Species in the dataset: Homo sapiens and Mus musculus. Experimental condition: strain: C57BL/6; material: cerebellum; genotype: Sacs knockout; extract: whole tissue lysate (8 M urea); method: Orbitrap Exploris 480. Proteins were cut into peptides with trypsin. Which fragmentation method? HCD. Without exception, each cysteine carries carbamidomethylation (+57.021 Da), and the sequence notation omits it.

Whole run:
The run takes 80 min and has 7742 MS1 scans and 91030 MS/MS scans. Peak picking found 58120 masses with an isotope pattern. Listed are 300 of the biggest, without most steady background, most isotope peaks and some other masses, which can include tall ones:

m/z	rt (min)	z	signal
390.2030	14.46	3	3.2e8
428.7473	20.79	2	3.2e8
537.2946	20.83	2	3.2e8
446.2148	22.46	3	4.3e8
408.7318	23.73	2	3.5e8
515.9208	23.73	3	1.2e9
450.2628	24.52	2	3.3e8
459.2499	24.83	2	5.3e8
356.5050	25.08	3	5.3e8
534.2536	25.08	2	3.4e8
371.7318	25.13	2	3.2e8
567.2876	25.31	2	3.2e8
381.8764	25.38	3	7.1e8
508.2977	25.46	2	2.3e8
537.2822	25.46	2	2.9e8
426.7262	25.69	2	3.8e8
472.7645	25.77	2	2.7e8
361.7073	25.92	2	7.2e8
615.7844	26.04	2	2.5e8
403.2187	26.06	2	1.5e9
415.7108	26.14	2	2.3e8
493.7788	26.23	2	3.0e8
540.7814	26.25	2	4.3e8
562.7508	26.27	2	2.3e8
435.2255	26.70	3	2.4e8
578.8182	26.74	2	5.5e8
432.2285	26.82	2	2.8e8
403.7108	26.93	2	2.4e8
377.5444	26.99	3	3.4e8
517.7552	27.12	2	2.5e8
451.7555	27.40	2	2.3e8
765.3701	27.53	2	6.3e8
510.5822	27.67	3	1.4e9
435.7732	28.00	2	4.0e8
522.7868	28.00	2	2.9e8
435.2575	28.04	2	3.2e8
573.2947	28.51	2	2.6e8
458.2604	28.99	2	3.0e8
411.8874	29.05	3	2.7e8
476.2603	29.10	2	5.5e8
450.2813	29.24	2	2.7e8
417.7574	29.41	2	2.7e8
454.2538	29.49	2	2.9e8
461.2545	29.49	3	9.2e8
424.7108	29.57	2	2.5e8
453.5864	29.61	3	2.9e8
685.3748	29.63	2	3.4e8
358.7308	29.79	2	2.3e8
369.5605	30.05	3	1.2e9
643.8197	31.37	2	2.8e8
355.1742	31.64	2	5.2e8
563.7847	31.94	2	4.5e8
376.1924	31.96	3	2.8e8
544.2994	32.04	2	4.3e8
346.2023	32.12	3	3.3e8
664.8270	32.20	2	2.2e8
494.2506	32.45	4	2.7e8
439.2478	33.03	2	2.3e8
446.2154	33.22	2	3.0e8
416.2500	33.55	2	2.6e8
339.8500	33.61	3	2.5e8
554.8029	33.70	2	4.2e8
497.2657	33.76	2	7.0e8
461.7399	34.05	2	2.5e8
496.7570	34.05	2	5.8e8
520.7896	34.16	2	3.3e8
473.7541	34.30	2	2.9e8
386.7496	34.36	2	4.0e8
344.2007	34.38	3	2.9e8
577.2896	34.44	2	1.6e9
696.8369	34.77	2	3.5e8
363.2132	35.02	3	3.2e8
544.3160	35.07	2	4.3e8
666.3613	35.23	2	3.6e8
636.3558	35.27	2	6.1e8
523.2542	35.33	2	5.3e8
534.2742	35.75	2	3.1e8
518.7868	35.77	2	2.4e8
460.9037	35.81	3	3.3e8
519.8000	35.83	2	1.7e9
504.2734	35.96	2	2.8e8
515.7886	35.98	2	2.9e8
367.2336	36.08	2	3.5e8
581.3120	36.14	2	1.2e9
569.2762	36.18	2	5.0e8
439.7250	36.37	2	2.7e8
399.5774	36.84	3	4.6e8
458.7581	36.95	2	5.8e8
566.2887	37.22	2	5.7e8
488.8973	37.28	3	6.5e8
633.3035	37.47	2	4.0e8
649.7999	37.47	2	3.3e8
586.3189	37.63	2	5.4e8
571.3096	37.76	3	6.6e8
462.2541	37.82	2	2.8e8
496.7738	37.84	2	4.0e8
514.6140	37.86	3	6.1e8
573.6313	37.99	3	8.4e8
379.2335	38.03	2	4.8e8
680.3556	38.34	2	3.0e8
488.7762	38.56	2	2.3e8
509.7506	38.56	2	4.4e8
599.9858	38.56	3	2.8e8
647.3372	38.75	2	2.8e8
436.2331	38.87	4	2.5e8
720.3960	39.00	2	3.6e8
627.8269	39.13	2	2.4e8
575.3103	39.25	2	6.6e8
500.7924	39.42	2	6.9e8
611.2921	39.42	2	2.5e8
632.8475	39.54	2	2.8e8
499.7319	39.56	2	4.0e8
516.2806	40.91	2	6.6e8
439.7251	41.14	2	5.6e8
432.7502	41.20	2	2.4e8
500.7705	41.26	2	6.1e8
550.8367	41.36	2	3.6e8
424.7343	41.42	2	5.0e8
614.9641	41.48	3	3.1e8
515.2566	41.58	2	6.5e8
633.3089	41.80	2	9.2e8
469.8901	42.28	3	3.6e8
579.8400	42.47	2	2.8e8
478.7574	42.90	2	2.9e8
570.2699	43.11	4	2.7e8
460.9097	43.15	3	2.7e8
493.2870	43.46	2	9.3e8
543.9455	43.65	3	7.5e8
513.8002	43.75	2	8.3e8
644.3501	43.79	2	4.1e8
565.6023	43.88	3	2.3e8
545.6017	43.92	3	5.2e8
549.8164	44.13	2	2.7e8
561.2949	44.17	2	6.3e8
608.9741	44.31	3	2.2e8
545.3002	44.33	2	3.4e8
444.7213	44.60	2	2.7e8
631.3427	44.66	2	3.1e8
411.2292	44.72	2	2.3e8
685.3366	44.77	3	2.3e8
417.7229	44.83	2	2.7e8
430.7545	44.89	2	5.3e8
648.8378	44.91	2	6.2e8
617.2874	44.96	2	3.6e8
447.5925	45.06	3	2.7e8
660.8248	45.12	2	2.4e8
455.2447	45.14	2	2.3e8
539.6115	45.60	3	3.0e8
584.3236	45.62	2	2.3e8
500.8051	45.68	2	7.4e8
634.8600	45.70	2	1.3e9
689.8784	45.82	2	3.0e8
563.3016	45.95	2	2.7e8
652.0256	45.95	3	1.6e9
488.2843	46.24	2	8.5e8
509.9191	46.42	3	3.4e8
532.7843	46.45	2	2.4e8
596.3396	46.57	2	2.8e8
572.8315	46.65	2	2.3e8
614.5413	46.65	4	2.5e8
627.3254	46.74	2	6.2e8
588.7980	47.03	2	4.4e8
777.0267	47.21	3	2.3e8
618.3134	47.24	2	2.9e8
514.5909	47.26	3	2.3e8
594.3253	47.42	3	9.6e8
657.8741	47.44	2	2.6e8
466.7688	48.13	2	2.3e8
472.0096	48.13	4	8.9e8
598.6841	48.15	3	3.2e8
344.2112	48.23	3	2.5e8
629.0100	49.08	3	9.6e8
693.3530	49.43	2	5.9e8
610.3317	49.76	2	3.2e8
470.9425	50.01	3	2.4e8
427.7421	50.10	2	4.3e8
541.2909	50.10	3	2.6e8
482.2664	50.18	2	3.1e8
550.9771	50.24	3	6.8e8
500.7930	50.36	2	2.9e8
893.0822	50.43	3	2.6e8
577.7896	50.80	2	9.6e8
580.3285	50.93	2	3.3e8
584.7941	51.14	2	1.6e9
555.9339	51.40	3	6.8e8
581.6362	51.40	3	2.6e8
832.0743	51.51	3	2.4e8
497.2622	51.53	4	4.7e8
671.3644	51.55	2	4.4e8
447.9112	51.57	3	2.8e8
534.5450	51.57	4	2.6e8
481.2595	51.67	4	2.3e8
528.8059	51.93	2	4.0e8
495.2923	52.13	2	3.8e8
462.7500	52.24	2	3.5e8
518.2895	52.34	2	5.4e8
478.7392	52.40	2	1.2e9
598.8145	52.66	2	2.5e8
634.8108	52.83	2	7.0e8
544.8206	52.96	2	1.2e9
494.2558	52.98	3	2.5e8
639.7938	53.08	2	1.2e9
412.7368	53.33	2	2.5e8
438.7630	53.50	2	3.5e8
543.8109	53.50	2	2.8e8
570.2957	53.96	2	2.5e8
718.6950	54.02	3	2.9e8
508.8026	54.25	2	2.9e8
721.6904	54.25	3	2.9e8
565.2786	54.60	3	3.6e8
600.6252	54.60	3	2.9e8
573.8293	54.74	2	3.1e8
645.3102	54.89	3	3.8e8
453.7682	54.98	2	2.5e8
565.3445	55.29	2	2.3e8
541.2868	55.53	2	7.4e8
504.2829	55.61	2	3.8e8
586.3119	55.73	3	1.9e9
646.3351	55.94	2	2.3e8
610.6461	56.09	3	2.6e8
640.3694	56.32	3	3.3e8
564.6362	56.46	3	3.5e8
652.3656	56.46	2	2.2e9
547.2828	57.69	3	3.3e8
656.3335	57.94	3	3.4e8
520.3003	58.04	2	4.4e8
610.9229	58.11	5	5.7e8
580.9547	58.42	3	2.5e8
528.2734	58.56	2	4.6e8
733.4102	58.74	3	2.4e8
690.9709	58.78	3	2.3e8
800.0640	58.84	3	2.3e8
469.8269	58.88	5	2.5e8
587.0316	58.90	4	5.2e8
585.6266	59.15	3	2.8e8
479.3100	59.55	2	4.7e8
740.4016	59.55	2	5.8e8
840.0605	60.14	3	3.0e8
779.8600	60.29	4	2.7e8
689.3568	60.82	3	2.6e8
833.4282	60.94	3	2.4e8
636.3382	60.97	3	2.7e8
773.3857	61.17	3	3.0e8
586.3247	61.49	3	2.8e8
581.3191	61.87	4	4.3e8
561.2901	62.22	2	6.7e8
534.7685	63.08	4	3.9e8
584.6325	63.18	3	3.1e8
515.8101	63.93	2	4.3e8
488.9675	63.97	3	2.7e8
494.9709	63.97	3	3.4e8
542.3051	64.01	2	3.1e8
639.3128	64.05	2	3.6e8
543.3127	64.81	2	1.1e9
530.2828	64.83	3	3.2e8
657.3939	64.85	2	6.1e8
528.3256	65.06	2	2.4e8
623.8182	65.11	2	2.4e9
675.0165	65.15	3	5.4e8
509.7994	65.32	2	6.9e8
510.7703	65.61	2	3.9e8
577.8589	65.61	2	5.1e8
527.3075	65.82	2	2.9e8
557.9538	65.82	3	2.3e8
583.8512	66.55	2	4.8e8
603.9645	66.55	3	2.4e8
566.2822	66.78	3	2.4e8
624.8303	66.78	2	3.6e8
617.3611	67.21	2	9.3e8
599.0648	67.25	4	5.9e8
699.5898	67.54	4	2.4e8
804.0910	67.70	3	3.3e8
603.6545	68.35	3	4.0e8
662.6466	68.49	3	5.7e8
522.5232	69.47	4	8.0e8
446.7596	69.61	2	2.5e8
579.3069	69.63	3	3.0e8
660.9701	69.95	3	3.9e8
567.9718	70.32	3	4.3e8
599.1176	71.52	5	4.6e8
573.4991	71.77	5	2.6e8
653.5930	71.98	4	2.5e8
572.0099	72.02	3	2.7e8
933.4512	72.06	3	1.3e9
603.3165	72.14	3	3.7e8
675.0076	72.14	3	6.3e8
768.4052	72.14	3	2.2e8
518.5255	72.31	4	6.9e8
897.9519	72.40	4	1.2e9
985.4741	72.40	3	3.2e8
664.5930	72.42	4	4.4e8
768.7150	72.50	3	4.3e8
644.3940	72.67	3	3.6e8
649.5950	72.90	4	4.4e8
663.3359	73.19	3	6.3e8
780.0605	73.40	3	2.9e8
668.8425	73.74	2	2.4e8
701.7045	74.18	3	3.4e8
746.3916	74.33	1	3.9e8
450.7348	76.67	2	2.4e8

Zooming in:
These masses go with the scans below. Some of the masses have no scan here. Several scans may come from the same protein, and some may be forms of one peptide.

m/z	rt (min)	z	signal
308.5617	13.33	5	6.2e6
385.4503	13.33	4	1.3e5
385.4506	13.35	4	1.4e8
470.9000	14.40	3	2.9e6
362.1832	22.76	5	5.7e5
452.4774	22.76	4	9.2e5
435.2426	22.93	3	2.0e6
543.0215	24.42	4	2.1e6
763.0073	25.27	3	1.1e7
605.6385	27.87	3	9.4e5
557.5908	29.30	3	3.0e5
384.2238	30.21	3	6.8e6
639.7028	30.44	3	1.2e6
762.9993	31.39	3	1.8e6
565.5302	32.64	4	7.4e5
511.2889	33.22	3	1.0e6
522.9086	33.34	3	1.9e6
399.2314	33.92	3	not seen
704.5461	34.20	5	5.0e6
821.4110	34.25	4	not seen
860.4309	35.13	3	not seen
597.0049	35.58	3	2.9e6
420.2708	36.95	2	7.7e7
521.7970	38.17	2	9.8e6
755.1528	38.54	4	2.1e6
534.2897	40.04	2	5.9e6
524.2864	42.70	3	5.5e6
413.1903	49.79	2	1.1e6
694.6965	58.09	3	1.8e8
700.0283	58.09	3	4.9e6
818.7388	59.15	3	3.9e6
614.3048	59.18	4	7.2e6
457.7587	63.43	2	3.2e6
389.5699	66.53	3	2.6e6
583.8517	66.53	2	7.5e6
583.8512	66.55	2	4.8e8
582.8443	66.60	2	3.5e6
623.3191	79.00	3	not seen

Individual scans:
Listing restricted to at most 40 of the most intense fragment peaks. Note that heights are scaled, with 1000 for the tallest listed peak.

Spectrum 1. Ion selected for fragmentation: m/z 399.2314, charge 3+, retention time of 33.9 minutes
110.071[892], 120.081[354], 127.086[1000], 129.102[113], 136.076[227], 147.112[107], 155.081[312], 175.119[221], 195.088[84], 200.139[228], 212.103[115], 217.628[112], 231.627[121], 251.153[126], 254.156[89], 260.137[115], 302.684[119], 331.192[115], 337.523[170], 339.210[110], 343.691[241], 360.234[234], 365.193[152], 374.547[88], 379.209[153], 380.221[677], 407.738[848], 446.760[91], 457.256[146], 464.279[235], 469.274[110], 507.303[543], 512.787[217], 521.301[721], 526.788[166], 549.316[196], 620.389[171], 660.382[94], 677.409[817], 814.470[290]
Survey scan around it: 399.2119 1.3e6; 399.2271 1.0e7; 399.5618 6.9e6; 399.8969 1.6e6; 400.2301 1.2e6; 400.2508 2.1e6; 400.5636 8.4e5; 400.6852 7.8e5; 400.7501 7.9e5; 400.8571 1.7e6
Annotation:
ion	m/z
imm H	110.07
imm F	120.08
a2	127.09
y1-H2O	129.10
y1	147.11
b2	155.08
internal HG	195.09
internal PN	212.10
y4 2+	254.16
b5 2+	260.14
y6 2+	339.21
y3	360.23
internal NLH	365.19
y10 3+	380.22
y7 2+	407.74
y8 2+	464.28
y4	507.30
y9-NH3 2+	512.79
y9 2+	521.30
y5	620.39
y6-NH3	660.38
y6	677.41
y7	814.47
Peptide candidates:
#1 GPNLHGLFGRK, probability 90%
From: Cytochrome c, somatic (Cycs, P62897)

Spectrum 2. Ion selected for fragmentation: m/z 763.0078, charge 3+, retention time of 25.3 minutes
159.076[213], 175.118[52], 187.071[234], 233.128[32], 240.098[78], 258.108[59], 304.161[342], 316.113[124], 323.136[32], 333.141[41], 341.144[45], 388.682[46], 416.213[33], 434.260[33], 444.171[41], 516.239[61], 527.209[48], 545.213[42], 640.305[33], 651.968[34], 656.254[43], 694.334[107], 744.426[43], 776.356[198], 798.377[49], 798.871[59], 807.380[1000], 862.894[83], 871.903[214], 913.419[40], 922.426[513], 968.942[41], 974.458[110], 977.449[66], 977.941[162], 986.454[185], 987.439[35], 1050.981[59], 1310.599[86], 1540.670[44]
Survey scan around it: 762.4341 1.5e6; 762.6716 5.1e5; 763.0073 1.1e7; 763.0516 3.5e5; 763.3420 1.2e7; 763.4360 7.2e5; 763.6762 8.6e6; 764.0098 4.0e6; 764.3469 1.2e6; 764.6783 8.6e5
Annotation:
ion	m/z
a2	159.08
y1	175.12
b2	187.07
internal EQ-H2O	240.10
internal EQ	258.11
y2	304.16
b3	316.11
y6 2+	388.68
b4	444.17
y4	516.24
b5-H2O	527.21
internal PEQRE	640.31
b6-H2O	656.25
y11 2+	694.33
y6	776.36
y13-H2O 2+	798.38
y13-NH3 2+	798.87
y13 2+	807.38
y14-H2O 2+	862.89
y14 2+	871.90
y15-H2O 2+	913.42
y15 2+	922.43
y8	974.46
y16-H2O 2+	977.45
y16-NH3 2+	977.94
y16 2+	986.45
y17 2+	1050.98
Peptide candidates:
#1 DAEQTEPEQREPTPYPDER, probability 99%
From: Microtubule-associated protein 1A (Map1a, Q9QYR6)

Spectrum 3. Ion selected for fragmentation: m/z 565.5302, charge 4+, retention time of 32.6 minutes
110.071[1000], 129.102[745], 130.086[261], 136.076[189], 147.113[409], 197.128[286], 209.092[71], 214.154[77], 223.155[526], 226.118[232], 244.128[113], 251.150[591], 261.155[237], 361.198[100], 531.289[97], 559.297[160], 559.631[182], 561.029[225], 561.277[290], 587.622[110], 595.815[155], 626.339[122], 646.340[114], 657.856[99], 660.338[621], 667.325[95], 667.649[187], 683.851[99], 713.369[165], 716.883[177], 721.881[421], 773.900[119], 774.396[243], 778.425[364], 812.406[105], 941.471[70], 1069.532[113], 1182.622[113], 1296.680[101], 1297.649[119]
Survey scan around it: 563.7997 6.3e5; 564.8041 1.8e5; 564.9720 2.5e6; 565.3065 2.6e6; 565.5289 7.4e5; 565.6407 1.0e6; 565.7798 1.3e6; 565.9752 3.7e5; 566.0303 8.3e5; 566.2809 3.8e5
Annotation:
ion	m/z
imm H	110.07
y1-H2O	129.10
y1-NH3	130.09
imm Y	136.08
y1	147.11
a2	214.15
precursor-H2O 4+	561.03
precursor-NH3 4+	561.28
y15 3+	587.62
y11 2+	626.34
y12 2+	683.85
y14 2+	812.41
Peptide candidates:
#1 QIQEHEQDSALREQLSGYK, probability 90%
From: Serine/threonine-protein kinase TAO2 (Taok2, Q6ZQ29)

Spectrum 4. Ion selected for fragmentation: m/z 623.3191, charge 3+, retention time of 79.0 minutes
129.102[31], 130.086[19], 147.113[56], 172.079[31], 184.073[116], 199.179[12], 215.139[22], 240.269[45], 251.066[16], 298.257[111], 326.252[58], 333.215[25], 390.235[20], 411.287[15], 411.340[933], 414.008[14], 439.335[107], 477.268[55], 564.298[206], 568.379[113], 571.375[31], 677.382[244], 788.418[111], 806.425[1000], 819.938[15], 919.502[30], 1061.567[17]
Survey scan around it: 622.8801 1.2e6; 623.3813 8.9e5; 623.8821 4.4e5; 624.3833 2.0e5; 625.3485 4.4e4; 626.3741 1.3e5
Annotation:
ion	m/z
b5	564.30
b6	677.38
b7-H2O	788.42
b7	806.43
Peptide candidates:
#1 QQHLGLEQDM[+15.9949]LRLDR, probability 25%
#2 ITGEAFVQFASQELAEK, probability 15%
Different peptides fit this precursor.
From: Serine/threonine-protein kinase VRK1 (Vrk1, Q80X41), if the peptide is right

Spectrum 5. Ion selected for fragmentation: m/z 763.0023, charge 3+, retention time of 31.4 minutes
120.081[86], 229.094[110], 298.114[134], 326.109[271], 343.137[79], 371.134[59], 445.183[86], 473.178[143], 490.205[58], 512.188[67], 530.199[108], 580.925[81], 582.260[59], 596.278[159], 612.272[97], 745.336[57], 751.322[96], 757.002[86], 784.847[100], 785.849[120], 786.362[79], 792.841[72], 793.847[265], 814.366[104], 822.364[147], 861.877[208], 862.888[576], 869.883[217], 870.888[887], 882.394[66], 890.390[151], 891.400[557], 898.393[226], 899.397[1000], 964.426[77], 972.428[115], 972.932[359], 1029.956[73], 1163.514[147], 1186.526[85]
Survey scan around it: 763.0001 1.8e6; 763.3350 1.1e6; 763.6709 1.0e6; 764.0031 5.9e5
Annotation:
ion	m/z
imm F	120.08
b4	229.09
b5-NH3	326.11
b5	343.14
b6-NH3	473.18
b6	490.21
b7-NH3	530.20
y6	596.28
b17 2+	745.34
precursor-H2O 3+	757.00
y16-H2O 2+	784.85
y16 2+	793.85
y17 2+	822.36
y18-H2O 2+	861.88
y18 2+	870.89
y19-H2O 2+	890.39
y19 2+	899.40
y20-NH3 2+	964.43
y20 2+	972.93
y21 2+	1029.96
Peptide candidates:
#1 GGGGNFGPGP[+15.9949]GSNFRGGSDGYGSGR, probability 25%
#2 GGGGNFGP[+15.9949]GPGSNFRGGSDGYGSGR, probability 5%
Too few site-determining ions to place the modification firmly.
From: Heterogeneous nuclear ribonucleoproteins A2/B1 (Hnrnpa2b1, O88569), if the peptide is right

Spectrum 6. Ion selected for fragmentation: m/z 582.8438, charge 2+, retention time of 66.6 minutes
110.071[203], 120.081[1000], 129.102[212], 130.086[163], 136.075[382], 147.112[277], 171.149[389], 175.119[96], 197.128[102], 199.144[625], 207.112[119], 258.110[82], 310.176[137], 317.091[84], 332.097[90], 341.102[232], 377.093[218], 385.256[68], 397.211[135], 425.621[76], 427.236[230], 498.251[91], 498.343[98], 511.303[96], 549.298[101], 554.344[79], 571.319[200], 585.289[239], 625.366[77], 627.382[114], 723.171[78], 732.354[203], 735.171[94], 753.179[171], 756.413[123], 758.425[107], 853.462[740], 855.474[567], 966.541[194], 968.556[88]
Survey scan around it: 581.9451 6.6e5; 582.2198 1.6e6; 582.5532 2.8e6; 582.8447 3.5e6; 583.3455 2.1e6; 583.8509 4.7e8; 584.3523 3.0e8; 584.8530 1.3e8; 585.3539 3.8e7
Annotation:
ion	m/z
a2	171.15
y1	175.12
b2	199.14
y3	385.26
y7 2+	427.24
y4	498.34
y6	756.41
y7	853.46
y8	966.54
Peptide candidates:
#1 VVLPM[+15.9949]E[-18.0106]LPIR, probability 85%
From: Cytochrome c oxidase subunit 2 (Mtco2, P00405)

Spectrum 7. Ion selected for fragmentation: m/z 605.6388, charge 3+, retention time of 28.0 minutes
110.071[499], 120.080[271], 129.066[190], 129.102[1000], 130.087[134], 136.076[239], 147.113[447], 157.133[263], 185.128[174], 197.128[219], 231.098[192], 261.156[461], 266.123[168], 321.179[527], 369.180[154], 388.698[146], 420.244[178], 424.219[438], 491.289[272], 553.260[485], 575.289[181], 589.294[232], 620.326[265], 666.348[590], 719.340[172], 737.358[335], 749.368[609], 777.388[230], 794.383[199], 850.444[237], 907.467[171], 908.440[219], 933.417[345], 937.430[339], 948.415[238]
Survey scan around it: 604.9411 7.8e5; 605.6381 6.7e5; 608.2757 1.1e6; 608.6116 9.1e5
Annotation:
ion	m/z
imm H	110.07
y1-H2O	129.10
y1-NH3	130.09
imm Y	136.08
y1	147.11
internal TE	231.10
y2	261.16
internal QH	266.12
b6 2+	369.18
y6-H2O 2+	388.70
y3	424.22
y4	553.26
b10 2+	575.29
y5	666.35
b6-H2O	719.34
b6	737.36
y6-NH3	777.39
b7	850.44
b8	907.47
y7	908.44
Peptide candidates:
#1 LQHQTELGNQLEYNK, probability 99%
From: Serine/threonine-protein kinase TAO2 (Taok2, Q6ZQ29)

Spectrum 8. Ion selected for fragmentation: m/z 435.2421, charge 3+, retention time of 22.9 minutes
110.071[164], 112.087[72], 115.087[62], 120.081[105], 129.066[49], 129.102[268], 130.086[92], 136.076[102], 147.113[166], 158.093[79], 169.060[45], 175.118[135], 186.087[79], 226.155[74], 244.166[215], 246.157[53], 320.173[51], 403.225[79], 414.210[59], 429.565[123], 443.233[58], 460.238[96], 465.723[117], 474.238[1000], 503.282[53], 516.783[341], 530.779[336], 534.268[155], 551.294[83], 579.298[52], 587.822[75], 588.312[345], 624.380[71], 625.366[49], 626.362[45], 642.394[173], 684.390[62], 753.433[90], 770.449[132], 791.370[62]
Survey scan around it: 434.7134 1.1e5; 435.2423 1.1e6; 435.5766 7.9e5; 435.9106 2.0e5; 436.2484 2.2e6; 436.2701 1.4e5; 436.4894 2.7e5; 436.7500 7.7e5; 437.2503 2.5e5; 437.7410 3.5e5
Annotation:
ion	m/z
imm R-NH3	112.09
y1-H2O	129.10
y1-NH3	130.09
imm Y	136.08
y1	147.11
y2-H2O	226.16
y2	244.17
b2	320.17
internal QER	414.21
precursor-NH3 3+	429.57
b7-NH3 2+	465.72
b7 2+	474.24
b8 2+	530.78
b4	534.27
y5-H2O	624.38
y5-NH3	625.37
y5	642.39
y6-NH3	753.43
y6	770.45
b6	791.37
Peptide candidates:
#1 RYDVQERIPK, probability 99%
From: Protein phosphatase 1 regulatory subunit 17 (Ppp1r17, Q9Z2E4)

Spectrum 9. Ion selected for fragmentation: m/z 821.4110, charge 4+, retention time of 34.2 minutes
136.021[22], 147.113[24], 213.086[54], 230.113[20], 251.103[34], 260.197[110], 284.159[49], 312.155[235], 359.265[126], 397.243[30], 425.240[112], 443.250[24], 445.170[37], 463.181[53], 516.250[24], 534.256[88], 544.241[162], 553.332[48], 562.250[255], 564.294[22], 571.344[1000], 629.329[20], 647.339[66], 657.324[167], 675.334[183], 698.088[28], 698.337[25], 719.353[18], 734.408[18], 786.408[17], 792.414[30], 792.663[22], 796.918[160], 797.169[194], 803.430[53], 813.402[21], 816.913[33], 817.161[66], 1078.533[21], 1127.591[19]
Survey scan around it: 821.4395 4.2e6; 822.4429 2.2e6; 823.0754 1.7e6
Annotation: nothing assigned
Peptide candidates: unknown

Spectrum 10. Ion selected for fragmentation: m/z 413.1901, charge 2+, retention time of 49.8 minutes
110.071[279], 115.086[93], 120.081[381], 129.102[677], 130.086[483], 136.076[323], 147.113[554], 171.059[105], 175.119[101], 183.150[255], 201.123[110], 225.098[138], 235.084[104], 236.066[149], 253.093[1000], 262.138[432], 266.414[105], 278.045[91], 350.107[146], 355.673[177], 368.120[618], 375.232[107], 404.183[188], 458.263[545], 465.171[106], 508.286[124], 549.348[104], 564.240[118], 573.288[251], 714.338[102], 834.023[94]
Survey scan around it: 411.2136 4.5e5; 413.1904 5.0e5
Annotation:
ion	m/z
imm H	110.07
y1-H2O	129.10
y1-NH3	130.09
y1	147.11
a2	225.10
b2-H2O	235.08
b2	253.09
y2	262.14
b3-H2O	350.11
y6 2+	355.67
b3	368.12
precursor-H2O 2+	404.18
y4	458.26
b4	465.17
b5	564.24
y5	573.29
Peptide candidates:
#1 DHDPVDK, probability 99%
From: Heterogeneous nuclear ribonucleoproteins A2/B1 (Hnrnpa2b1, O88569)

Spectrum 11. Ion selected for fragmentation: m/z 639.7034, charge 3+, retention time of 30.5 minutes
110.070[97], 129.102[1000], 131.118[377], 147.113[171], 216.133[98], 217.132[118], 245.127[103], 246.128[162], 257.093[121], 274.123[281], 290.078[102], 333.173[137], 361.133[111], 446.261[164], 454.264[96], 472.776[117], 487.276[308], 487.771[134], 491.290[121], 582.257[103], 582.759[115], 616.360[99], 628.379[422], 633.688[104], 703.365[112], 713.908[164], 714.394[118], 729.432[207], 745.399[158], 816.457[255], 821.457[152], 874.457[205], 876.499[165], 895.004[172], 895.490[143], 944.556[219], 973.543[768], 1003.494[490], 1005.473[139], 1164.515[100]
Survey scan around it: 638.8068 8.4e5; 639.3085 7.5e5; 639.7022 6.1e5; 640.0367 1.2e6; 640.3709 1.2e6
Annotation:
ion	m/z
y1-H2O	129.10
y1	147.11
internal SK	216.13
internal PF-CO	217.13
internal PF	245.13
internal KPDL	454.26
b8 2+	472.78
y8 2+	487.28
b4	491.29
y5	628.38
precursor-H2O 3+	633.69
b6	703.37
y12 2+	713.91
y6	729.43
b7	816.46
y14 2+	821.46
y7	876.50
y15 2+	895.00
b8	944.56
y8	973.54
Peptide candidates:
#1 KFSKPDLKPFTPEVRK, probability 99%
From: Microtubule-associated protein 1A (Map1a, Q9QYR6)

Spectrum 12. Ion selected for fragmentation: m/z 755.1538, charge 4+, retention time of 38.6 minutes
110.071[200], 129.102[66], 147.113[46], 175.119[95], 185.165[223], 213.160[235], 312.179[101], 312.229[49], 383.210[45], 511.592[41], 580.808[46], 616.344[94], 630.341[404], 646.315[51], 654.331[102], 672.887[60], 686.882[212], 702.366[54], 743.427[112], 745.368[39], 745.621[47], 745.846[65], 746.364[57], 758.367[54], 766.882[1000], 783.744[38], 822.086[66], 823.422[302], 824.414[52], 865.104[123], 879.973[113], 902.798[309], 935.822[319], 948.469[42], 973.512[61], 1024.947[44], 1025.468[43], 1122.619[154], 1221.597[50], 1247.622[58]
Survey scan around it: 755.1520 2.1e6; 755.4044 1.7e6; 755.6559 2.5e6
Annotation:
ion	m/z
imm H	110.07
y1	175.12
a2	185.17
b2	213.16
y2	312.18
b3	312.23
y6 2+	383.21
y13 3+	511.59
b11 2+	630.34
y11 2+	654.33
b12 2+	686.88
b13 2+	743.43
y13-NH3 2+	758.37
y13 2+	766.88
y20 3+	783.74
y21 3+	822.09
y14 2+	823.42
y22 3+	865.10
y15 2+	879.97
y24 3+	935.82
y25 3+	973.51
b10	1122.62
Peptide candidates:
#1 VLVLEDRAPEHIIPQPTQTDRAPEHR, probability 99%
From: Microtubule-associated protein 1A (Map1a, Q9QYR6)

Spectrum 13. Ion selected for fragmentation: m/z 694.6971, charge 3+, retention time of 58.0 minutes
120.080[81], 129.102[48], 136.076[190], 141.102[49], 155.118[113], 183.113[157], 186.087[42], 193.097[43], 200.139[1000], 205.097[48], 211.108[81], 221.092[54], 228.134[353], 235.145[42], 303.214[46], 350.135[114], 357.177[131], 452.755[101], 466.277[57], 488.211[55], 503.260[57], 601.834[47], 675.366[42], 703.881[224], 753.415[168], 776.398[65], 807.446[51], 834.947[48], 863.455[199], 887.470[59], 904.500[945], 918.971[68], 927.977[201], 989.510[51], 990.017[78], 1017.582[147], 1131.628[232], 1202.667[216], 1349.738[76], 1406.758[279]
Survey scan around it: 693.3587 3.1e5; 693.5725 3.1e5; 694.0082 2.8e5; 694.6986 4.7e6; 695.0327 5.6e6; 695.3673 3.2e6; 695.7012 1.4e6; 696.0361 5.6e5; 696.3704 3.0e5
Annotation:
ion	m/z
imm F	120.08
y1-H2O	129.10
imm Y	136.08
internal AN	186.09
internal GY-CO	193.10
a2	200.14
internal GF	205.10
b2-NH3	211.11
internal GY	221.09
b2	228.13
y2	303.21
internal EGY	350.14
b3	357.18
y7 2+	452.76
y3	466.28
y10 2+	601.83
y11 2+	675.37
y12 2+	703.88
y13 2+	753.42
y6	807.45
y14 2+	834.95
y15 2+	863.46
y7-NH3	887.47
y7	904.50
y16-H2O 2+	918.97
y16 2+	927.98
y8	1017.58
y9	1131.63
y10	1202.67
y11	1349.74
y12	1406.76
Peptide candidates:
#1 NLEGYVGFANLPNQVYRK, probability 99%
From: Septin-7 (Septin7, O55131)

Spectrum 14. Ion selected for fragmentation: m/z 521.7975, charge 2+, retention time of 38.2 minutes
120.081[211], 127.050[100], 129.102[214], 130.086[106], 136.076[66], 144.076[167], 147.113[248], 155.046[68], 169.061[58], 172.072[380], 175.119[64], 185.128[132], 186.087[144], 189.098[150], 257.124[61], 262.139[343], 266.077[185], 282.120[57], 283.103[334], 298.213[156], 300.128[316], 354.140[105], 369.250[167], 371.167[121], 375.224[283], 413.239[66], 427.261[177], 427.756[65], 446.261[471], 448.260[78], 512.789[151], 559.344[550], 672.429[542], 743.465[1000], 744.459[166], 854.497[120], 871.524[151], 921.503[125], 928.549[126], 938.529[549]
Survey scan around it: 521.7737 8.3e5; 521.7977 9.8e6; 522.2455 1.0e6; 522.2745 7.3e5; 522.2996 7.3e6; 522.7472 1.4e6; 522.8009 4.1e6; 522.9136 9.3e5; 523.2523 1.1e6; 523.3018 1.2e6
Annotation:
ion	m/z
y1-H2O	129.10
y1-NH3	130.09
a2	144.08
y1	147.11
b2-NH3	155.05
b2	172.07
internal AL	185.13
internal GQ	186.09
internal GQA	257.12
y2	262.14
b3-H2O	282.12
b3-NH3	283.10
internal ALL	298.21
b3	300.13
b4-NH3	354.14
internal ALLA	369.25
b4	371.17
y3	375.22
internal LALD	413.24
y8-H2O 2+	427.26
y8-NH3 2+	427.76
y4	446.26
precursor-H2O 2+	512.79
y5	559.34
y6	672.43
y7	743.47
y8-NH3	854.50
y8	871.52
y9	928.55
Peptide candidates:
#1 NGQALLALDK, probability 99%
From: Actin-binding LIM protein 1 (Ablim1, Q8K4G5)

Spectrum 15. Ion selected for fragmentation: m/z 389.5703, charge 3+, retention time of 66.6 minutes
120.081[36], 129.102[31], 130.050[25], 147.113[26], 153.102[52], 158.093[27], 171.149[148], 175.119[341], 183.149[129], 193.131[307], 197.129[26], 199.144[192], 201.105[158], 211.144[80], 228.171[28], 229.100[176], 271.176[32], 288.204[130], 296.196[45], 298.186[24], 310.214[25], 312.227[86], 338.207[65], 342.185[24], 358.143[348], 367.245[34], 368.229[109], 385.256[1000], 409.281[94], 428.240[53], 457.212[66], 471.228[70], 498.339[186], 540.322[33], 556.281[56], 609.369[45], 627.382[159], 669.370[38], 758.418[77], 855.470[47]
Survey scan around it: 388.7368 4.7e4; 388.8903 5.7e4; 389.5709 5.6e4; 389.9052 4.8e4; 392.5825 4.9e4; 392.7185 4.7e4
Compared with scan 6, the neutral mass is about 2.02 Da heavier. The peaks in common include scan 6's b2, y1, y3 and y4. Shifted by that mass, divided by the ion's charge: scan 6's y6 to 758.42, y7 to 855.47, y7 2+ to 428.24.
Annotation:
ion	m/z
y1-NH3	158.09
a2	171.15
y1	175.12
internal LP-CO	183.15
y3 2+	193.13
b2	199.14
internal PM-CO	201.11
internal LP	211.14
internal PM	229.10
y2-NH3	271.18
y2	288.20
internal VLP	310.21
b3	312.23
internal LPM	342.19
internal PME	358.14
y3-H2O	367.25
y3-NH3	368.23
y3	385.26
b4	409.28
y7 2+	428.24
internal LPME	471.23
y4	498.34
b5	540.32
y5-H2O	609.37
y5	627.38
b6	669.37
y6	758.42
y7	855.47
Peptide candidates:
#1 VVLPMELPIR, probability 99%
From: Cytochrome c oxidase subunit 2 (Mtco2, P00405)

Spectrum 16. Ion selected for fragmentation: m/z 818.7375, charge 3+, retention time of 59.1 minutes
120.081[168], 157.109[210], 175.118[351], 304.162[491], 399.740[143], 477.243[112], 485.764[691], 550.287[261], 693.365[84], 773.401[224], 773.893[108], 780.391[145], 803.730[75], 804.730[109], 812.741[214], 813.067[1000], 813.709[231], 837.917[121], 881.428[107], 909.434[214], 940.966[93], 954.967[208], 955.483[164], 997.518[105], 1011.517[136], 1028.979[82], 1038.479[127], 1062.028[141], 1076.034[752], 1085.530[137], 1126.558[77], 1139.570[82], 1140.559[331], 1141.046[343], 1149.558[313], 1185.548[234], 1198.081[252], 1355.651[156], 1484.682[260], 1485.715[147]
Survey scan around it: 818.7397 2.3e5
Annotation:
ion	m/z
imm F	120.08
y1-H2O	157.11
y1	175.12
y2	304.16
b6 2+	399.74
b8 2+	485.76
b9 2+	550.29
y5	693.37
b13 2+	773.40
y6	780.39
precursor-H2O 3+	812.74
precursor-NH3 3+	813.07
b14 2+	837.92
b15 2+	881.43
y7	909.43
b16 2+	954.97
b17 2+	1011.52
y17 2+	1028.98
y8	1038.48
b18 2+	1076.03
y18 2+	1085.53
b10-NH3	1139.57
b19 2+	1140.56
y19-NH3 2+	1141.05
y19 2+	1149.56
y9	1185.55
y11	1355.65
y12	1484.68
Peptide candidates:
#1 RQLPFRGDEGIFEESFIEER, probability 99%
From: Sorting nexin-12 (SNX12, Q9UMY4, Homo sapiens)

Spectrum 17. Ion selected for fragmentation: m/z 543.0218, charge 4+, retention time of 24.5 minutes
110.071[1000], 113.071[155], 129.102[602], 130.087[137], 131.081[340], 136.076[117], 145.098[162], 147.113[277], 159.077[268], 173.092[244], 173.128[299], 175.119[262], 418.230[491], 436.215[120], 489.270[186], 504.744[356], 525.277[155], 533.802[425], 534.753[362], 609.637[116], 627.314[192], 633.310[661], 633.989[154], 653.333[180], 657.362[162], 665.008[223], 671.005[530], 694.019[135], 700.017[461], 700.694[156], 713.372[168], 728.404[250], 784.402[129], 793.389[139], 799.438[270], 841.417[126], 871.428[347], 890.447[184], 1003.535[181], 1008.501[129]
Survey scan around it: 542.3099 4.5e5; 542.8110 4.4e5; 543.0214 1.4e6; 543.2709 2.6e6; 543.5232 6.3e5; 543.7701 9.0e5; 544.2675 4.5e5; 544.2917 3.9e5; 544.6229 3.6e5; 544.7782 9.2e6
Annotation:
ion	m/z
imm H	110.07
y1-H2O	129.10
y1-NH3	130.09
a2	131.08
imm Y	136.08
y1	147.11
b2	159.08
y4	418.23
y9 2+	436.22
y5	489.27
y10 2+	504.74
y17 3+	609.64
y18 3+	633.31
y13 2+	653.33
y19 3+	671.01
y20 3+	700.02
y8	784.40
y9	871.43
y10	1008.50
Peptide candidates:
#1 ASLASRYDSPLHSASHAPSSK, probability 99%
From: Actin-binding LIM protein 1 (Ablim1, Q8K4G5)

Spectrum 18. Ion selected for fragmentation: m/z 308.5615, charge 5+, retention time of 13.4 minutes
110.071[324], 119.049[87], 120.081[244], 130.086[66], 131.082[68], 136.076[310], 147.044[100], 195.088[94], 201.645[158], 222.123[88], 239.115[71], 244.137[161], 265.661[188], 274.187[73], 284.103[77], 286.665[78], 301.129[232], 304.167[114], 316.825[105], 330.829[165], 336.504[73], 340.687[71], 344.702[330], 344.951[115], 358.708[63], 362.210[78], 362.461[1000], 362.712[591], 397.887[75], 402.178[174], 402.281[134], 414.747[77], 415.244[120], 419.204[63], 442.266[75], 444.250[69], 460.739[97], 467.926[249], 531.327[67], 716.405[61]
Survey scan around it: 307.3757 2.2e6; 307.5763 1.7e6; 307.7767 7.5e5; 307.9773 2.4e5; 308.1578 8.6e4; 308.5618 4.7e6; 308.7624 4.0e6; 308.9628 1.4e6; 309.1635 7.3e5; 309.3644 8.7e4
Annotation:
ion	m/z
imm H	110.07
y1-NH3	130.09
imm Y	136.08
y3 2+	201.65
b2	301.13
y8 3+	304.17
y6 2+	358.71
b3	402.18
y3	402.28
y4	531.33
y6	716.41
Peptide candidates:
#1 YHTINGHNAEVRK, probability 99%
From: Heterogeneous nuclear ribonucleoproteins A2/B1 (Hnrnpa2b1, O88569)

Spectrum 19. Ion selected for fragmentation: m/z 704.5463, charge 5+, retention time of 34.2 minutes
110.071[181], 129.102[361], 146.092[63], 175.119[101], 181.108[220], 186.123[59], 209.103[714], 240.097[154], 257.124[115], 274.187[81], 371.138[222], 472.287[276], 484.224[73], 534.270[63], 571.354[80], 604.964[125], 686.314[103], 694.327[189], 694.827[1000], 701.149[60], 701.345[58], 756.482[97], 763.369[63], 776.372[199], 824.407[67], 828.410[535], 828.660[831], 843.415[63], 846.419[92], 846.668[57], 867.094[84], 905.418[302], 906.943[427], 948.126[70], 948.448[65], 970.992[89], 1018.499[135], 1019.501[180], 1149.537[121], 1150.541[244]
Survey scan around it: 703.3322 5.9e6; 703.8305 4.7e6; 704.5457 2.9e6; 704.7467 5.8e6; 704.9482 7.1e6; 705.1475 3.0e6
Annotation:
ion	m/z
imm H	110.07
y1	175.12
a2	181.11
b2	209.10
y4	472.29
y5	571.35
y17 3+	604.96
y17 2+	906.94
y26 3+	948.13
y18 2+	970.99
Peptide candidates:
#1 HAPGVSKEDAEEQTVKPGPEEAMSEEGKVPLSR, probability 90%
From: Microtubule-associated protein 1A (Map1a, Q9QYR6)
Probably co-isolated: QQMLENQMEVR/2 at m/z 703.33, with b2 257.12, y2 274.19, y4 534.27, y6 776.37, y7 905.42, y8 1018.50, y9 1149.54

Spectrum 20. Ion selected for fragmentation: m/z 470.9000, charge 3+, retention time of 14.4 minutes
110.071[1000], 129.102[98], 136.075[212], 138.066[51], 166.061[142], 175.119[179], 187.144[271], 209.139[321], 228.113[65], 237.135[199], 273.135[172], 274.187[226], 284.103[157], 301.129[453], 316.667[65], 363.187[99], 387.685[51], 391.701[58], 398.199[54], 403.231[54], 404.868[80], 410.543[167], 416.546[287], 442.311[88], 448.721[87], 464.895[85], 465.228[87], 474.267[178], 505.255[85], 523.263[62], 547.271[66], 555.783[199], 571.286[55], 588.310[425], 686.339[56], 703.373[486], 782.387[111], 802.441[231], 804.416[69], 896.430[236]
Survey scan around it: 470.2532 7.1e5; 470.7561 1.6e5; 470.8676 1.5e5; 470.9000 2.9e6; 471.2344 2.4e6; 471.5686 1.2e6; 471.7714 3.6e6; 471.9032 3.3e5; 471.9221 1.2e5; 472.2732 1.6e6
Against scan 18, the neutral mass is about 128.09 Da lighter. The peaks in common include scan 18's b2. Moved by the same mass: that scan's y3 to 274.19 (y2 here), y4 to 403.23 (y3 here), y6 to 588.31 (y5 here).
Annotation:
ion	m/z
imm H	110.07
imm Y	136.08
y1	175.12
a2	273.14
y2	274.19
b2	301.13
y6 2+	363.19
y7 2+	391.70
y3	403.23
y11 3+	416.55
y8 2+	448.72
precursor-H2O 3+	464.90
precursor-NH3 3+	465.23
y4	474.27
y9 2+	505.26
y10-NH3 2+	547.27
y10 2+	555.78
y5-NH3	571.29
y5	588.31
b6	686.34
y7	782.39
y8	896.43
Peptide candidates:
#1 YHTINGHNAEVR, probability 99%
From: Heterogeneous nuclear ribonucleoproteins A2/B1 (Hnrnpa2b1, O88569)

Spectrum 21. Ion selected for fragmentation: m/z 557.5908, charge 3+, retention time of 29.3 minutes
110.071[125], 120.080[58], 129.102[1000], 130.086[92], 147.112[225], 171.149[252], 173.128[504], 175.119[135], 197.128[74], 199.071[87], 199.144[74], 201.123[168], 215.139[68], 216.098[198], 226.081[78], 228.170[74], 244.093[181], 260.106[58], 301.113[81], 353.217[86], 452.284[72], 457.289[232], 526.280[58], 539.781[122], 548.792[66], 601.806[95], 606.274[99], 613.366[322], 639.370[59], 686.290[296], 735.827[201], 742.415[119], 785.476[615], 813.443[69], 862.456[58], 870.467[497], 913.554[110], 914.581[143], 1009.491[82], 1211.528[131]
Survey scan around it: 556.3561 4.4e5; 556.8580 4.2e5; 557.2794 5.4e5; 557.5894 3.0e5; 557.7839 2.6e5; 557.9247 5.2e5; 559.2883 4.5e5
Annotation:
ion	m/z
imm F	120.08
y1-H2O	129.10
y1-NH3	130.09
y1	147.11
a2	173.13
b2	201.12
y10 2+	606.27
y11 2+	686.29
y12 2+	735.83
Peptide candidates:
#1 SLVCSGFEKEEEEK, probability 90%
From: Cx9C motif-containing protein 4 (Cmc4, Q61908)

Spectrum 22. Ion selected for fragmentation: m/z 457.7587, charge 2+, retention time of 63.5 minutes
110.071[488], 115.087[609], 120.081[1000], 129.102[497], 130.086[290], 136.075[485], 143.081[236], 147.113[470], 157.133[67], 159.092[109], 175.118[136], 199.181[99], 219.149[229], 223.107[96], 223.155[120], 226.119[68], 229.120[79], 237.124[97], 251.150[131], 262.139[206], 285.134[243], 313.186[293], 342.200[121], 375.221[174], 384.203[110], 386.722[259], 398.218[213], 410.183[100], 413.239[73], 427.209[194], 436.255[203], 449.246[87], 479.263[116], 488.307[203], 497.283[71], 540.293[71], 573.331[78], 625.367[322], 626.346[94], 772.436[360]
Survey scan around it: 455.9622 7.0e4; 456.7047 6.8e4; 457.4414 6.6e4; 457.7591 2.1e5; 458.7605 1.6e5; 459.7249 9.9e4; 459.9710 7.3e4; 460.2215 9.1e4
Annotation:
ion	m/z
imm H	110.07
a1	115.09
imm F	120.08
y1-H2O	129.10
y1-NH3	130.09
b1	143.08
y1	147.11
internal HI-CO	223.16
internal LD	229.12
internal HI	251.15
y2	262.14
internal FH	285.13
y5 2+	313.19
internal ILD	342.20
y3	375.22
y6 2+	386.72
internal FHI	398.22
b3	427.21
precursor-NH3 2+	449.25
internal HILD	479.26
y4	488.31
b4	540.29
y5	625.37
y6	772.44
Peptide candidates:
#1 [+43.0058]-VFHILDK, probability 90%
From: Parvalbumin alpha (Pvalb, P32848)

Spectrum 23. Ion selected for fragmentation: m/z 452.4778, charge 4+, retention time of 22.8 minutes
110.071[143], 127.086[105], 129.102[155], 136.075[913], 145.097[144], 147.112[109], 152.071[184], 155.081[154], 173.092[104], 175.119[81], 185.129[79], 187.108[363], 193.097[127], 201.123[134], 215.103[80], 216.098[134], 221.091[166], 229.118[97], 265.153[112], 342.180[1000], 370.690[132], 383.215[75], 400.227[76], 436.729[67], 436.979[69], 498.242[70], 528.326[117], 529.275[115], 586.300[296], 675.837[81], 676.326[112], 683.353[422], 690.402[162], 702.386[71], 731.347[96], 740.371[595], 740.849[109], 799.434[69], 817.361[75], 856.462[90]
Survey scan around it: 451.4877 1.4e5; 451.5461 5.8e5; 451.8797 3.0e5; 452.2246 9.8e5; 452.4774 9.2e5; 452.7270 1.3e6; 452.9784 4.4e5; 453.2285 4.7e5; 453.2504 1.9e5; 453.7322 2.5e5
Annotation:
ion	m/z
imm H	110.07
y1-H2O	129.10
imm Y	136.08
y1	147.11
a2	201.12
b2	229.12
y7 2+	400.23
y4	528.33
y12 2+	675.84
y6	702.39
y13-H2O 2+	731.35
y7	799.43
y8	856.46
Peptide candidates:
#1 IDVEGHHYGPSSPQRK, probability 99%
From: Glycerophosphocholine cholinephosphodiesterase ENPP6 (Enpp6, Q8BGN3)

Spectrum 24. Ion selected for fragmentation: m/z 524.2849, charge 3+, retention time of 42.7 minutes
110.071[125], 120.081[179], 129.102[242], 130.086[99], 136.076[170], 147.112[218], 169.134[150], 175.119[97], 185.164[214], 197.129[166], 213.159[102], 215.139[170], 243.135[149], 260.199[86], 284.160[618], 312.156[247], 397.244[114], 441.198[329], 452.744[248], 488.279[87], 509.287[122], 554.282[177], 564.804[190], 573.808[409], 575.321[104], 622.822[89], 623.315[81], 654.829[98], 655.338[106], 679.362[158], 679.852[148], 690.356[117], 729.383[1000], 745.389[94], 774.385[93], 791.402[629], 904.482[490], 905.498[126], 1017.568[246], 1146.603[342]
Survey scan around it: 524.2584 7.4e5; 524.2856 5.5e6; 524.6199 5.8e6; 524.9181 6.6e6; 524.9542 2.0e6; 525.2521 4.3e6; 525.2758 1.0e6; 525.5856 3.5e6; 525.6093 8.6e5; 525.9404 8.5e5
Annotation:
ion	m/z
y1-H2O	129.10
y1-NH3	130.09
y1	147.11
internal T[-18.0106]I-CO	169.13
internal T[-18.0106]I	197.13
internal IT	215.14
internal IE	243.14
a3	284.16
b3	312.16
internal DT[-18.0106]IE	441.20
y8 2+	452.74
y9 2+	509.29
b5	554.28
y10-H2O 2+	564.80
y10 2+	573.81
y5	575.32
y6	690.36
y13 2+	729.38
y7-NH3	774.39
y7	791.40
y8	904.48
y9	1017.57
y10	1146.60
Peptide candidates:
#1 IDT[-18.0106]IEIITDRQSGK, probability 65%
#2 ID[-18.0106]TIEIITDRQSGK, probability 25%
Too few site-determining ions to place the modification firmly.
From: Heterogeneous nuclear ribonucleoproteins A2/B1 (Hnrnpa2b1, O88569)

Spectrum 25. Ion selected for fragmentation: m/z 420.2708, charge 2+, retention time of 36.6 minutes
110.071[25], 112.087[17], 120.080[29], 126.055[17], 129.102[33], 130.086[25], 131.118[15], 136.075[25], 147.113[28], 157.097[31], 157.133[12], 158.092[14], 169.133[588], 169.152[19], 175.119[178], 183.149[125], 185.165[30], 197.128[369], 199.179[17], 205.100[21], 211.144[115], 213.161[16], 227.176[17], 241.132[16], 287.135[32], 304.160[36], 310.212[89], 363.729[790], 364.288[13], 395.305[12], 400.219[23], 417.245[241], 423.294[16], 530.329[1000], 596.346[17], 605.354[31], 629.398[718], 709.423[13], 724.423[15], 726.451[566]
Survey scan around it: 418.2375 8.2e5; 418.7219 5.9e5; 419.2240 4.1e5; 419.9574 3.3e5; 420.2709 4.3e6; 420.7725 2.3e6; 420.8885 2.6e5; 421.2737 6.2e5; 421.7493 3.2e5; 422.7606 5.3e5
Annotation:
ion	m/z
imm R-NH3	112.09
y1-NH3	158.09
internal PV-CO	169.13
y1	175.12
a2	183.15
internal VI-CO	185.17
internal PV	197.13
internal II-CO	199.18
b2	211.14
internal VI	213.16
internal II	227.18
y2-NH3	287.14
y2	304.16
b3	310.21
y6 2+	363.73
y3-NH3	400.22
y3	417.25
b4	423.29
y4	530.33
y5	629.40
y6-NH3	709.42
y6	726.45
Peptide candidates:
#1 IPVIIER, probability 99%
From: Microtubule-associated protein 1 light chain 3 alpha (Map1lc3a, Q91VR7) (or a close relative)

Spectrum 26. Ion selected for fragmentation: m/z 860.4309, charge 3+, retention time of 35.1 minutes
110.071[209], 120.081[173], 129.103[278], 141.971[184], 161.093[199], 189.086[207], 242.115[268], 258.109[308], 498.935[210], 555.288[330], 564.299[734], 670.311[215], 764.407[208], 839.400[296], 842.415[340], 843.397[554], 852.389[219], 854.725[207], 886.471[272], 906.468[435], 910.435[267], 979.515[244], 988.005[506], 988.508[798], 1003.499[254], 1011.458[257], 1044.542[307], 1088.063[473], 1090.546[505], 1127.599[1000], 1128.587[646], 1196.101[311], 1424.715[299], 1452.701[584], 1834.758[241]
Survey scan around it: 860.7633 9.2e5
Annotation:
ion	m/z
imm H	110.07
y1-H2O	129.10
a2	161.09
b2	189.09
internal PGS	242.12
b3-H2O	258.11
y11-H2O 2+	555.29
y11 2+	564.30
b13 2+	670.31
y8	886.47
y18 2+	906.47
y19 2+	988.01
y19 2+ M+1	988.51
b9	1011.46
y20 2+	1044.54
y21 2+	1088.06
y11	1127.60
y23 2+	1196.10
b14	1452.70
Peptide candidates:
#1 TSSESIYSRPGSSIPGSPGHTIYAK, probability 90%
From: Actin-binding LIM protein 1 (Ablim1, Q8K4G5)

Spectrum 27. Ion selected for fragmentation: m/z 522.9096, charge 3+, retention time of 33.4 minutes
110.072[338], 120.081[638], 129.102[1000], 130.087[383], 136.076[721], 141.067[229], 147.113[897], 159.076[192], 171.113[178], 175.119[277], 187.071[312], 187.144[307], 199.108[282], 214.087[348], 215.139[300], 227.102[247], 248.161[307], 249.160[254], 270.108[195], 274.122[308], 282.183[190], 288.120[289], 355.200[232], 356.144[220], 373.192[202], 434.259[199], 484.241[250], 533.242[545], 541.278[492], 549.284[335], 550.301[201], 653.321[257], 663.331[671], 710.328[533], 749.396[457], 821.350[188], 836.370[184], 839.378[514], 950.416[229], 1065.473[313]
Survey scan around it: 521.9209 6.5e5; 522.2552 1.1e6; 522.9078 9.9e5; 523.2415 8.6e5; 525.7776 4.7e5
Annotation:
ion	m/z
imm F	120.08
y1-H2O	129.10
y1-NH3	130.09
y1	147.11
a2	159.08
b2	187.07
b3-H2O	270.11
b3	288.12
internal PEE	356.14
b5-H2O	484.24
y8 2+	533.24
y4	550.30
y5	710.33
y6-H2O	821.35
y6	839.38
y7-H2O	950.42
y8	1065.47
Peptide candidates:
#1 ADTLTPEECQQFK, probability 99%
From: Septin-7 (Septin7, O55131)

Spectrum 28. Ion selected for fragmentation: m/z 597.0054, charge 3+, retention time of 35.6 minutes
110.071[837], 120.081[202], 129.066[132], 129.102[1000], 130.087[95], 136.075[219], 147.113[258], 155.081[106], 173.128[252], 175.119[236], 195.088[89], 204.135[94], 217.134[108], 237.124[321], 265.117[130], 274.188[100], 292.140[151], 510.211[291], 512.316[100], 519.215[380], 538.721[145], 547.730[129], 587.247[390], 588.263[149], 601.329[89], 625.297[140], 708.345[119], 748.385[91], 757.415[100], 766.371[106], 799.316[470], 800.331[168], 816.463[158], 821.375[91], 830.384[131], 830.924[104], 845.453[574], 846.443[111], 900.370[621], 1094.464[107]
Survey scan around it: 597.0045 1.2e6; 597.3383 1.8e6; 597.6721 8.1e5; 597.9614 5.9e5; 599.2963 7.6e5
Against scan 11, the neutral mass is about 128.09 Da lighter. The peaks in common include that scan's b7. Moved by the same mass, divided by the ion's charge: scan 11's y6 to 601.33 (y5 here), y8 to 845.45 (y7 here), y14 2+ to 757.42 (y13 2+ here).
Annotation:
ion	m/z
imm F	120.08
y1	175.12
y2	274.19
y5	601.33
y6	748.39
y13 2+	757.42
b7	816.46
y7	845.45
Peptide candidates:
#1 KFSKPDLKPFTPEVR, probability 99%
From: Microtubule-associated protein 1A (Map1a, Q9QYR6)

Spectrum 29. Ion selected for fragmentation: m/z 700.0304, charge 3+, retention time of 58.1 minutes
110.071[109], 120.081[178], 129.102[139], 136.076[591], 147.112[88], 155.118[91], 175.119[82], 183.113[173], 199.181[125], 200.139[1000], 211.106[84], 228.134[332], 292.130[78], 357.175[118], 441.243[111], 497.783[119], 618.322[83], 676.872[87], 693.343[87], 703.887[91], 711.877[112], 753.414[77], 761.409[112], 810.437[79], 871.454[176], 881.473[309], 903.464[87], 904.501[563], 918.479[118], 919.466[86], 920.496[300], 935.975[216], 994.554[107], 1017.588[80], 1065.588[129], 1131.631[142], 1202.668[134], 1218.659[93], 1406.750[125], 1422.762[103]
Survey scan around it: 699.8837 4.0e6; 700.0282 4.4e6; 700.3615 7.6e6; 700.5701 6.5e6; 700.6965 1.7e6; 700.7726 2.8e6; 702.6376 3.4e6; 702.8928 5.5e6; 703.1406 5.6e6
Annotation: nothing assigned
Peptide candidates: none found

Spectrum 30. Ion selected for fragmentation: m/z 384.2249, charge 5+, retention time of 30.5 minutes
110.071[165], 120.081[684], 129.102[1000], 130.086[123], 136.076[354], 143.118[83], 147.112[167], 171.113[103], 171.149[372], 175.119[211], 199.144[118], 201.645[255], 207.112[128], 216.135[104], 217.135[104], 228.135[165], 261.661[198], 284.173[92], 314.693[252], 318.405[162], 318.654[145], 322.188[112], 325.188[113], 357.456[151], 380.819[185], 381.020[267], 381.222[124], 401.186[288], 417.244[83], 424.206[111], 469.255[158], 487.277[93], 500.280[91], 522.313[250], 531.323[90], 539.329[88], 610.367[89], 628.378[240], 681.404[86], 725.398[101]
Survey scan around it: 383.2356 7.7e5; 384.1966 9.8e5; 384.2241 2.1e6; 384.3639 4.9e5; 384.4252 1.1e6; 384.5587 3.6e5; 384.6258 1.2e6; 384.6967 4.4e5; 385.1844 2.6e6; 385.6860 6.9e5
The same neutral mass as scan 11, at another charge and at about the same time. The peaks in common include that scan's y1, y5 and y8 2+.
Annotation:
ion	m/z
imm F	120.08
y1-H2O	129.10
y1-NH3	130.09
y1	147.11
y3 2+	201.65
y5 2+	314.69
y8 3+	325.19
precursor-NH3 5+	380.82
precursor-NH3 5+ M+1	381.02
precursor-NH3 5+ M+2	381.22
y8 2+	487.28
y4	531.32
y5-H2O	610.37
y5	628.38
Peptide candidates:
#1 KFSKPDLKPFTPEVRK, probability 90%
From: Microtubule-associated protein 1A (Map1a, Q9QYR6)

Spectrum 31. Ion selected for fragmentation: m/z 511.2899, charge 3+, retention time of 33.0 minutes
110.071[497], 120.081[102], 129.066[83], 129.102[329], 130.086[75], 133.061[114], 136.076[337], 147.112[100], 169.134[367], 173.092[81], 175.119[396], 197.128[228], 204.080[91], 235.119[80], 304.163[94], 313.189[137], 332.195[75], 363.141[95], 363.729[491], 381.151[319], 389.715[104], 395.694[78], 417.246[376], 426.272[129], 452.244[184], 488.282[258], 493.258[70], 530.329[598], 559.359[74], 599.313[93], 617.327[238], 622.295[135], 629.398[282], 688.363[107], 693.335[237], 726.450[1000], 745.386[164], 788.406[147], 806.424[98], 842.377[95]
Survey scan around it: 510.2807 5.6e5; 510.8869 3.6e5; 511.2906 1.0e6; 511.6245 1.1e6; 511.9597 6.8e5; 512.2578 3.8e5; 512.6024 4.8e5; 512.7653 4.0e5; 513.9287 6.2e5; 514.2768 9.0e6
Relative to scan 25, this peptide measures about 692.32 Da heavier. The peaks in common include scan 25's y1, y2, y3, y4, y5, y6 and y6 2+.
Annotation:
ion	m/z
imm H	110.07
internal PV-CO	169.13
y1	175.12
internal PV	197.13
internal HP	235.12
y2	304.16
internal PSK	313.19
b3-H2O	363.14
y6 2+	363.73
b3	381.15
y3	417.25
internal PSKI	426.27
b8 2+	452.24
b9-NH3 2+	493.26
y4	530.33
y5	629.40
b6	693.34
y6	726.45
b7-H2O	788.41
b7	806.42
Peptide candidates:
#1 DQHPSKIPVIIER, probability 99%
From: Microtubule-associated protein 1 light chain 3 alpha (Map1lc3a, Q91VR7)

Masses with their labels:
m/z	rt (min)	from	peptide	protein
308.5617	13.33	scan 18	YHTINGHNAEVRK	Hnrnpa2b1
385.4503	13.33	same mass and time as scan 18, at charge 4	YHTINGHNAEVRK	Hnrnpa2b1
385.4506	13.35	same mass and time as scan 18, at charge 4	YHTINGHNAEVRK	Hnrnpa2b1
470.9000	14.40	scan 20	YHTINGHNAEVR	Hnrnpa2b1
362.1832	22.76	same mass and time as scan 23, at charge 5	IDVEGHHYGPSSPQRK	Enpp6
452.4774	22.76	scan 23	IDVEGHHYGPSSPQRK	Enpp6
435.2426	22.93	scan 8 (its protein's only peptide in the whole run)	RYDVQERIPK	Ppp1r17 (rests on one peptide)
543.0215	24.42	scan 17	ASLASRYDSPLHSASHAPSSK	Ablim1
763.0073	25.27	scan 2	DAEQTEPEQREPTPYPDER	Map1a
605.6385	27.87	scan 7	LQHQTELGNQLEYNK	Taok2
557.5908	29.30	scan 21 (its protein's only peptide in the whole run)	SLVCSGFEKEEEEK	Cmc4 (rests on one peptide)
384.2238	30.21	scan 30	KFSKPDLKPFTPEVRK	Map1a
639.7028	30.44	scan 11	KFSKPDLKPFTPEVRK	Map1a
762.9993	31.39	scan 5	GGGGNFGPGP[+15.9949]GSNFRGGSDGYGSGR (only a guess)	Hnrnpa2b1, if the peptide is right
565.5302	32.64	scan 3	QIQEHEQDSALREQLSGYK	Taok2
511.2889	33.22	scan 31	DQHPSKIPVIIER	Map1lc3a
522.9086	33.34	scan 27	ADTLTPEECQQFK	Septin7
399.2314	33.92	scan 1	GPNLHGLFGRK	Cycs
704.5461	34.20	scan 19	HAPGVSKEDAEEQTVKPGPEEAMSEEGKVPLSR	Map1a
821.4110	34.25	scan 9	unknown	-
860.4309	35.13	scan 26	TSSESIYSRPGSSIPGSPGHTIYAK	Ablim1
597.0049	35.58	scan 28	KFSKPDLKPFTPEVR	Map1a
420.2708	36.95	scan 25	IPVIIER	Map1lc3a (or a close relative)
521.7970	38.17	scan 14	NGQALLALDK	Ablim1
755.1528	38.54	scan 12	VLVLEDRAPEHIIPQPTQTDRAPEHR	Map1a
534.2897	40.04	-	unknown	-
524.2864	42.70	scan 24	IDT[-18.0106]IEIITDRQSGK (site uncertain)	Hnrnpa2b1
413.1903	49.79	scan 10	DHDPVDK	Hnrnpa2b1
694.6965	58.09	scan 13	NLEGYVGFANLPNQVYRK	Septin7
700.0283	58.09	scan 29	unknown	-
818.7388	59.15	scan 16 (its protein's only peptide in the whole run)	RQLPFRGDEGIFEESFIEER	SNX12 (rests on one peptide)
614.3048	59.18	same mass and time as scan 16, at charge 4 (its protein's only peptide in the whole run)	RQLPFRGDEGIFEESFIEER	SNX12 (rests on one peptide)
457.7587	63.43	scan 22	[+43.0058]-VFHILDK	Pvalb
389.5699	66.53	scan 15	VVLPMELPIR	Mtco2
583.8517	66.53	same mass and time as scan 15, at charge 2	VVLPMELPIR	Mtco2
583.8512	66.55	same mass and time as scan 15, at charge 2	VVLPMELPIR	Mtco2
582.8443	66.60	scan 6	VVLPM[+15.9949]E[-18.0106]LPIR	Mtco2
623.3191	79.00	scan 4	QQHLGLEQDM[+15.9949]LRLDR (only a guess)	Vrk1, if the peptide is right

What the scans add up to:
- Scans 2, 11, 12, 19, 28 and 30: 5 peptides of Microtubule-associated protein 1A (Map1a, Q9QYR6). These scans cover residues 458-473, 1029-1061, 1479-1504 and 1916-1934 of its 2776 residues.
- Scans 3 and 7: 2 peptides of Serine/threonine-protein kinase TAO2 (Taok2, Q6ZQ29). These scans cover residues 485-503 and 715-729 of its 1240 residues.
- Scans 10, 18, 20 and 24: 4 peptides of Heterogeneous nuclear ribonucleoproteins A2/B1 (Hnrnpa2b1, O88569). These scans cover residues 138-151, 162-168 and 174-186 of its 353 residues. Scan 5 may belong here too.
- Scans 13 and 27: 2 peptides of Septin-7 (Septin7, O55131). These scans cover residues 25-42 and 195-207 of its 436 residues.
- Scans 14, 17 and 26: 3 peptides of Actin-binding LIM protein 1 (Ablim1, Q8K4G5). These scans cover residues 235-244, 395-419 and 715-735 of its 861 residues.
- Scans 25 and 31: 2 peptides of Microtubule-associated protein 1 light chain 3 alpha (Map1lc3a, Q91VR7). These scans cover residues 25-37 of its 121 residues. 1 of the peptides could also come from a close relative.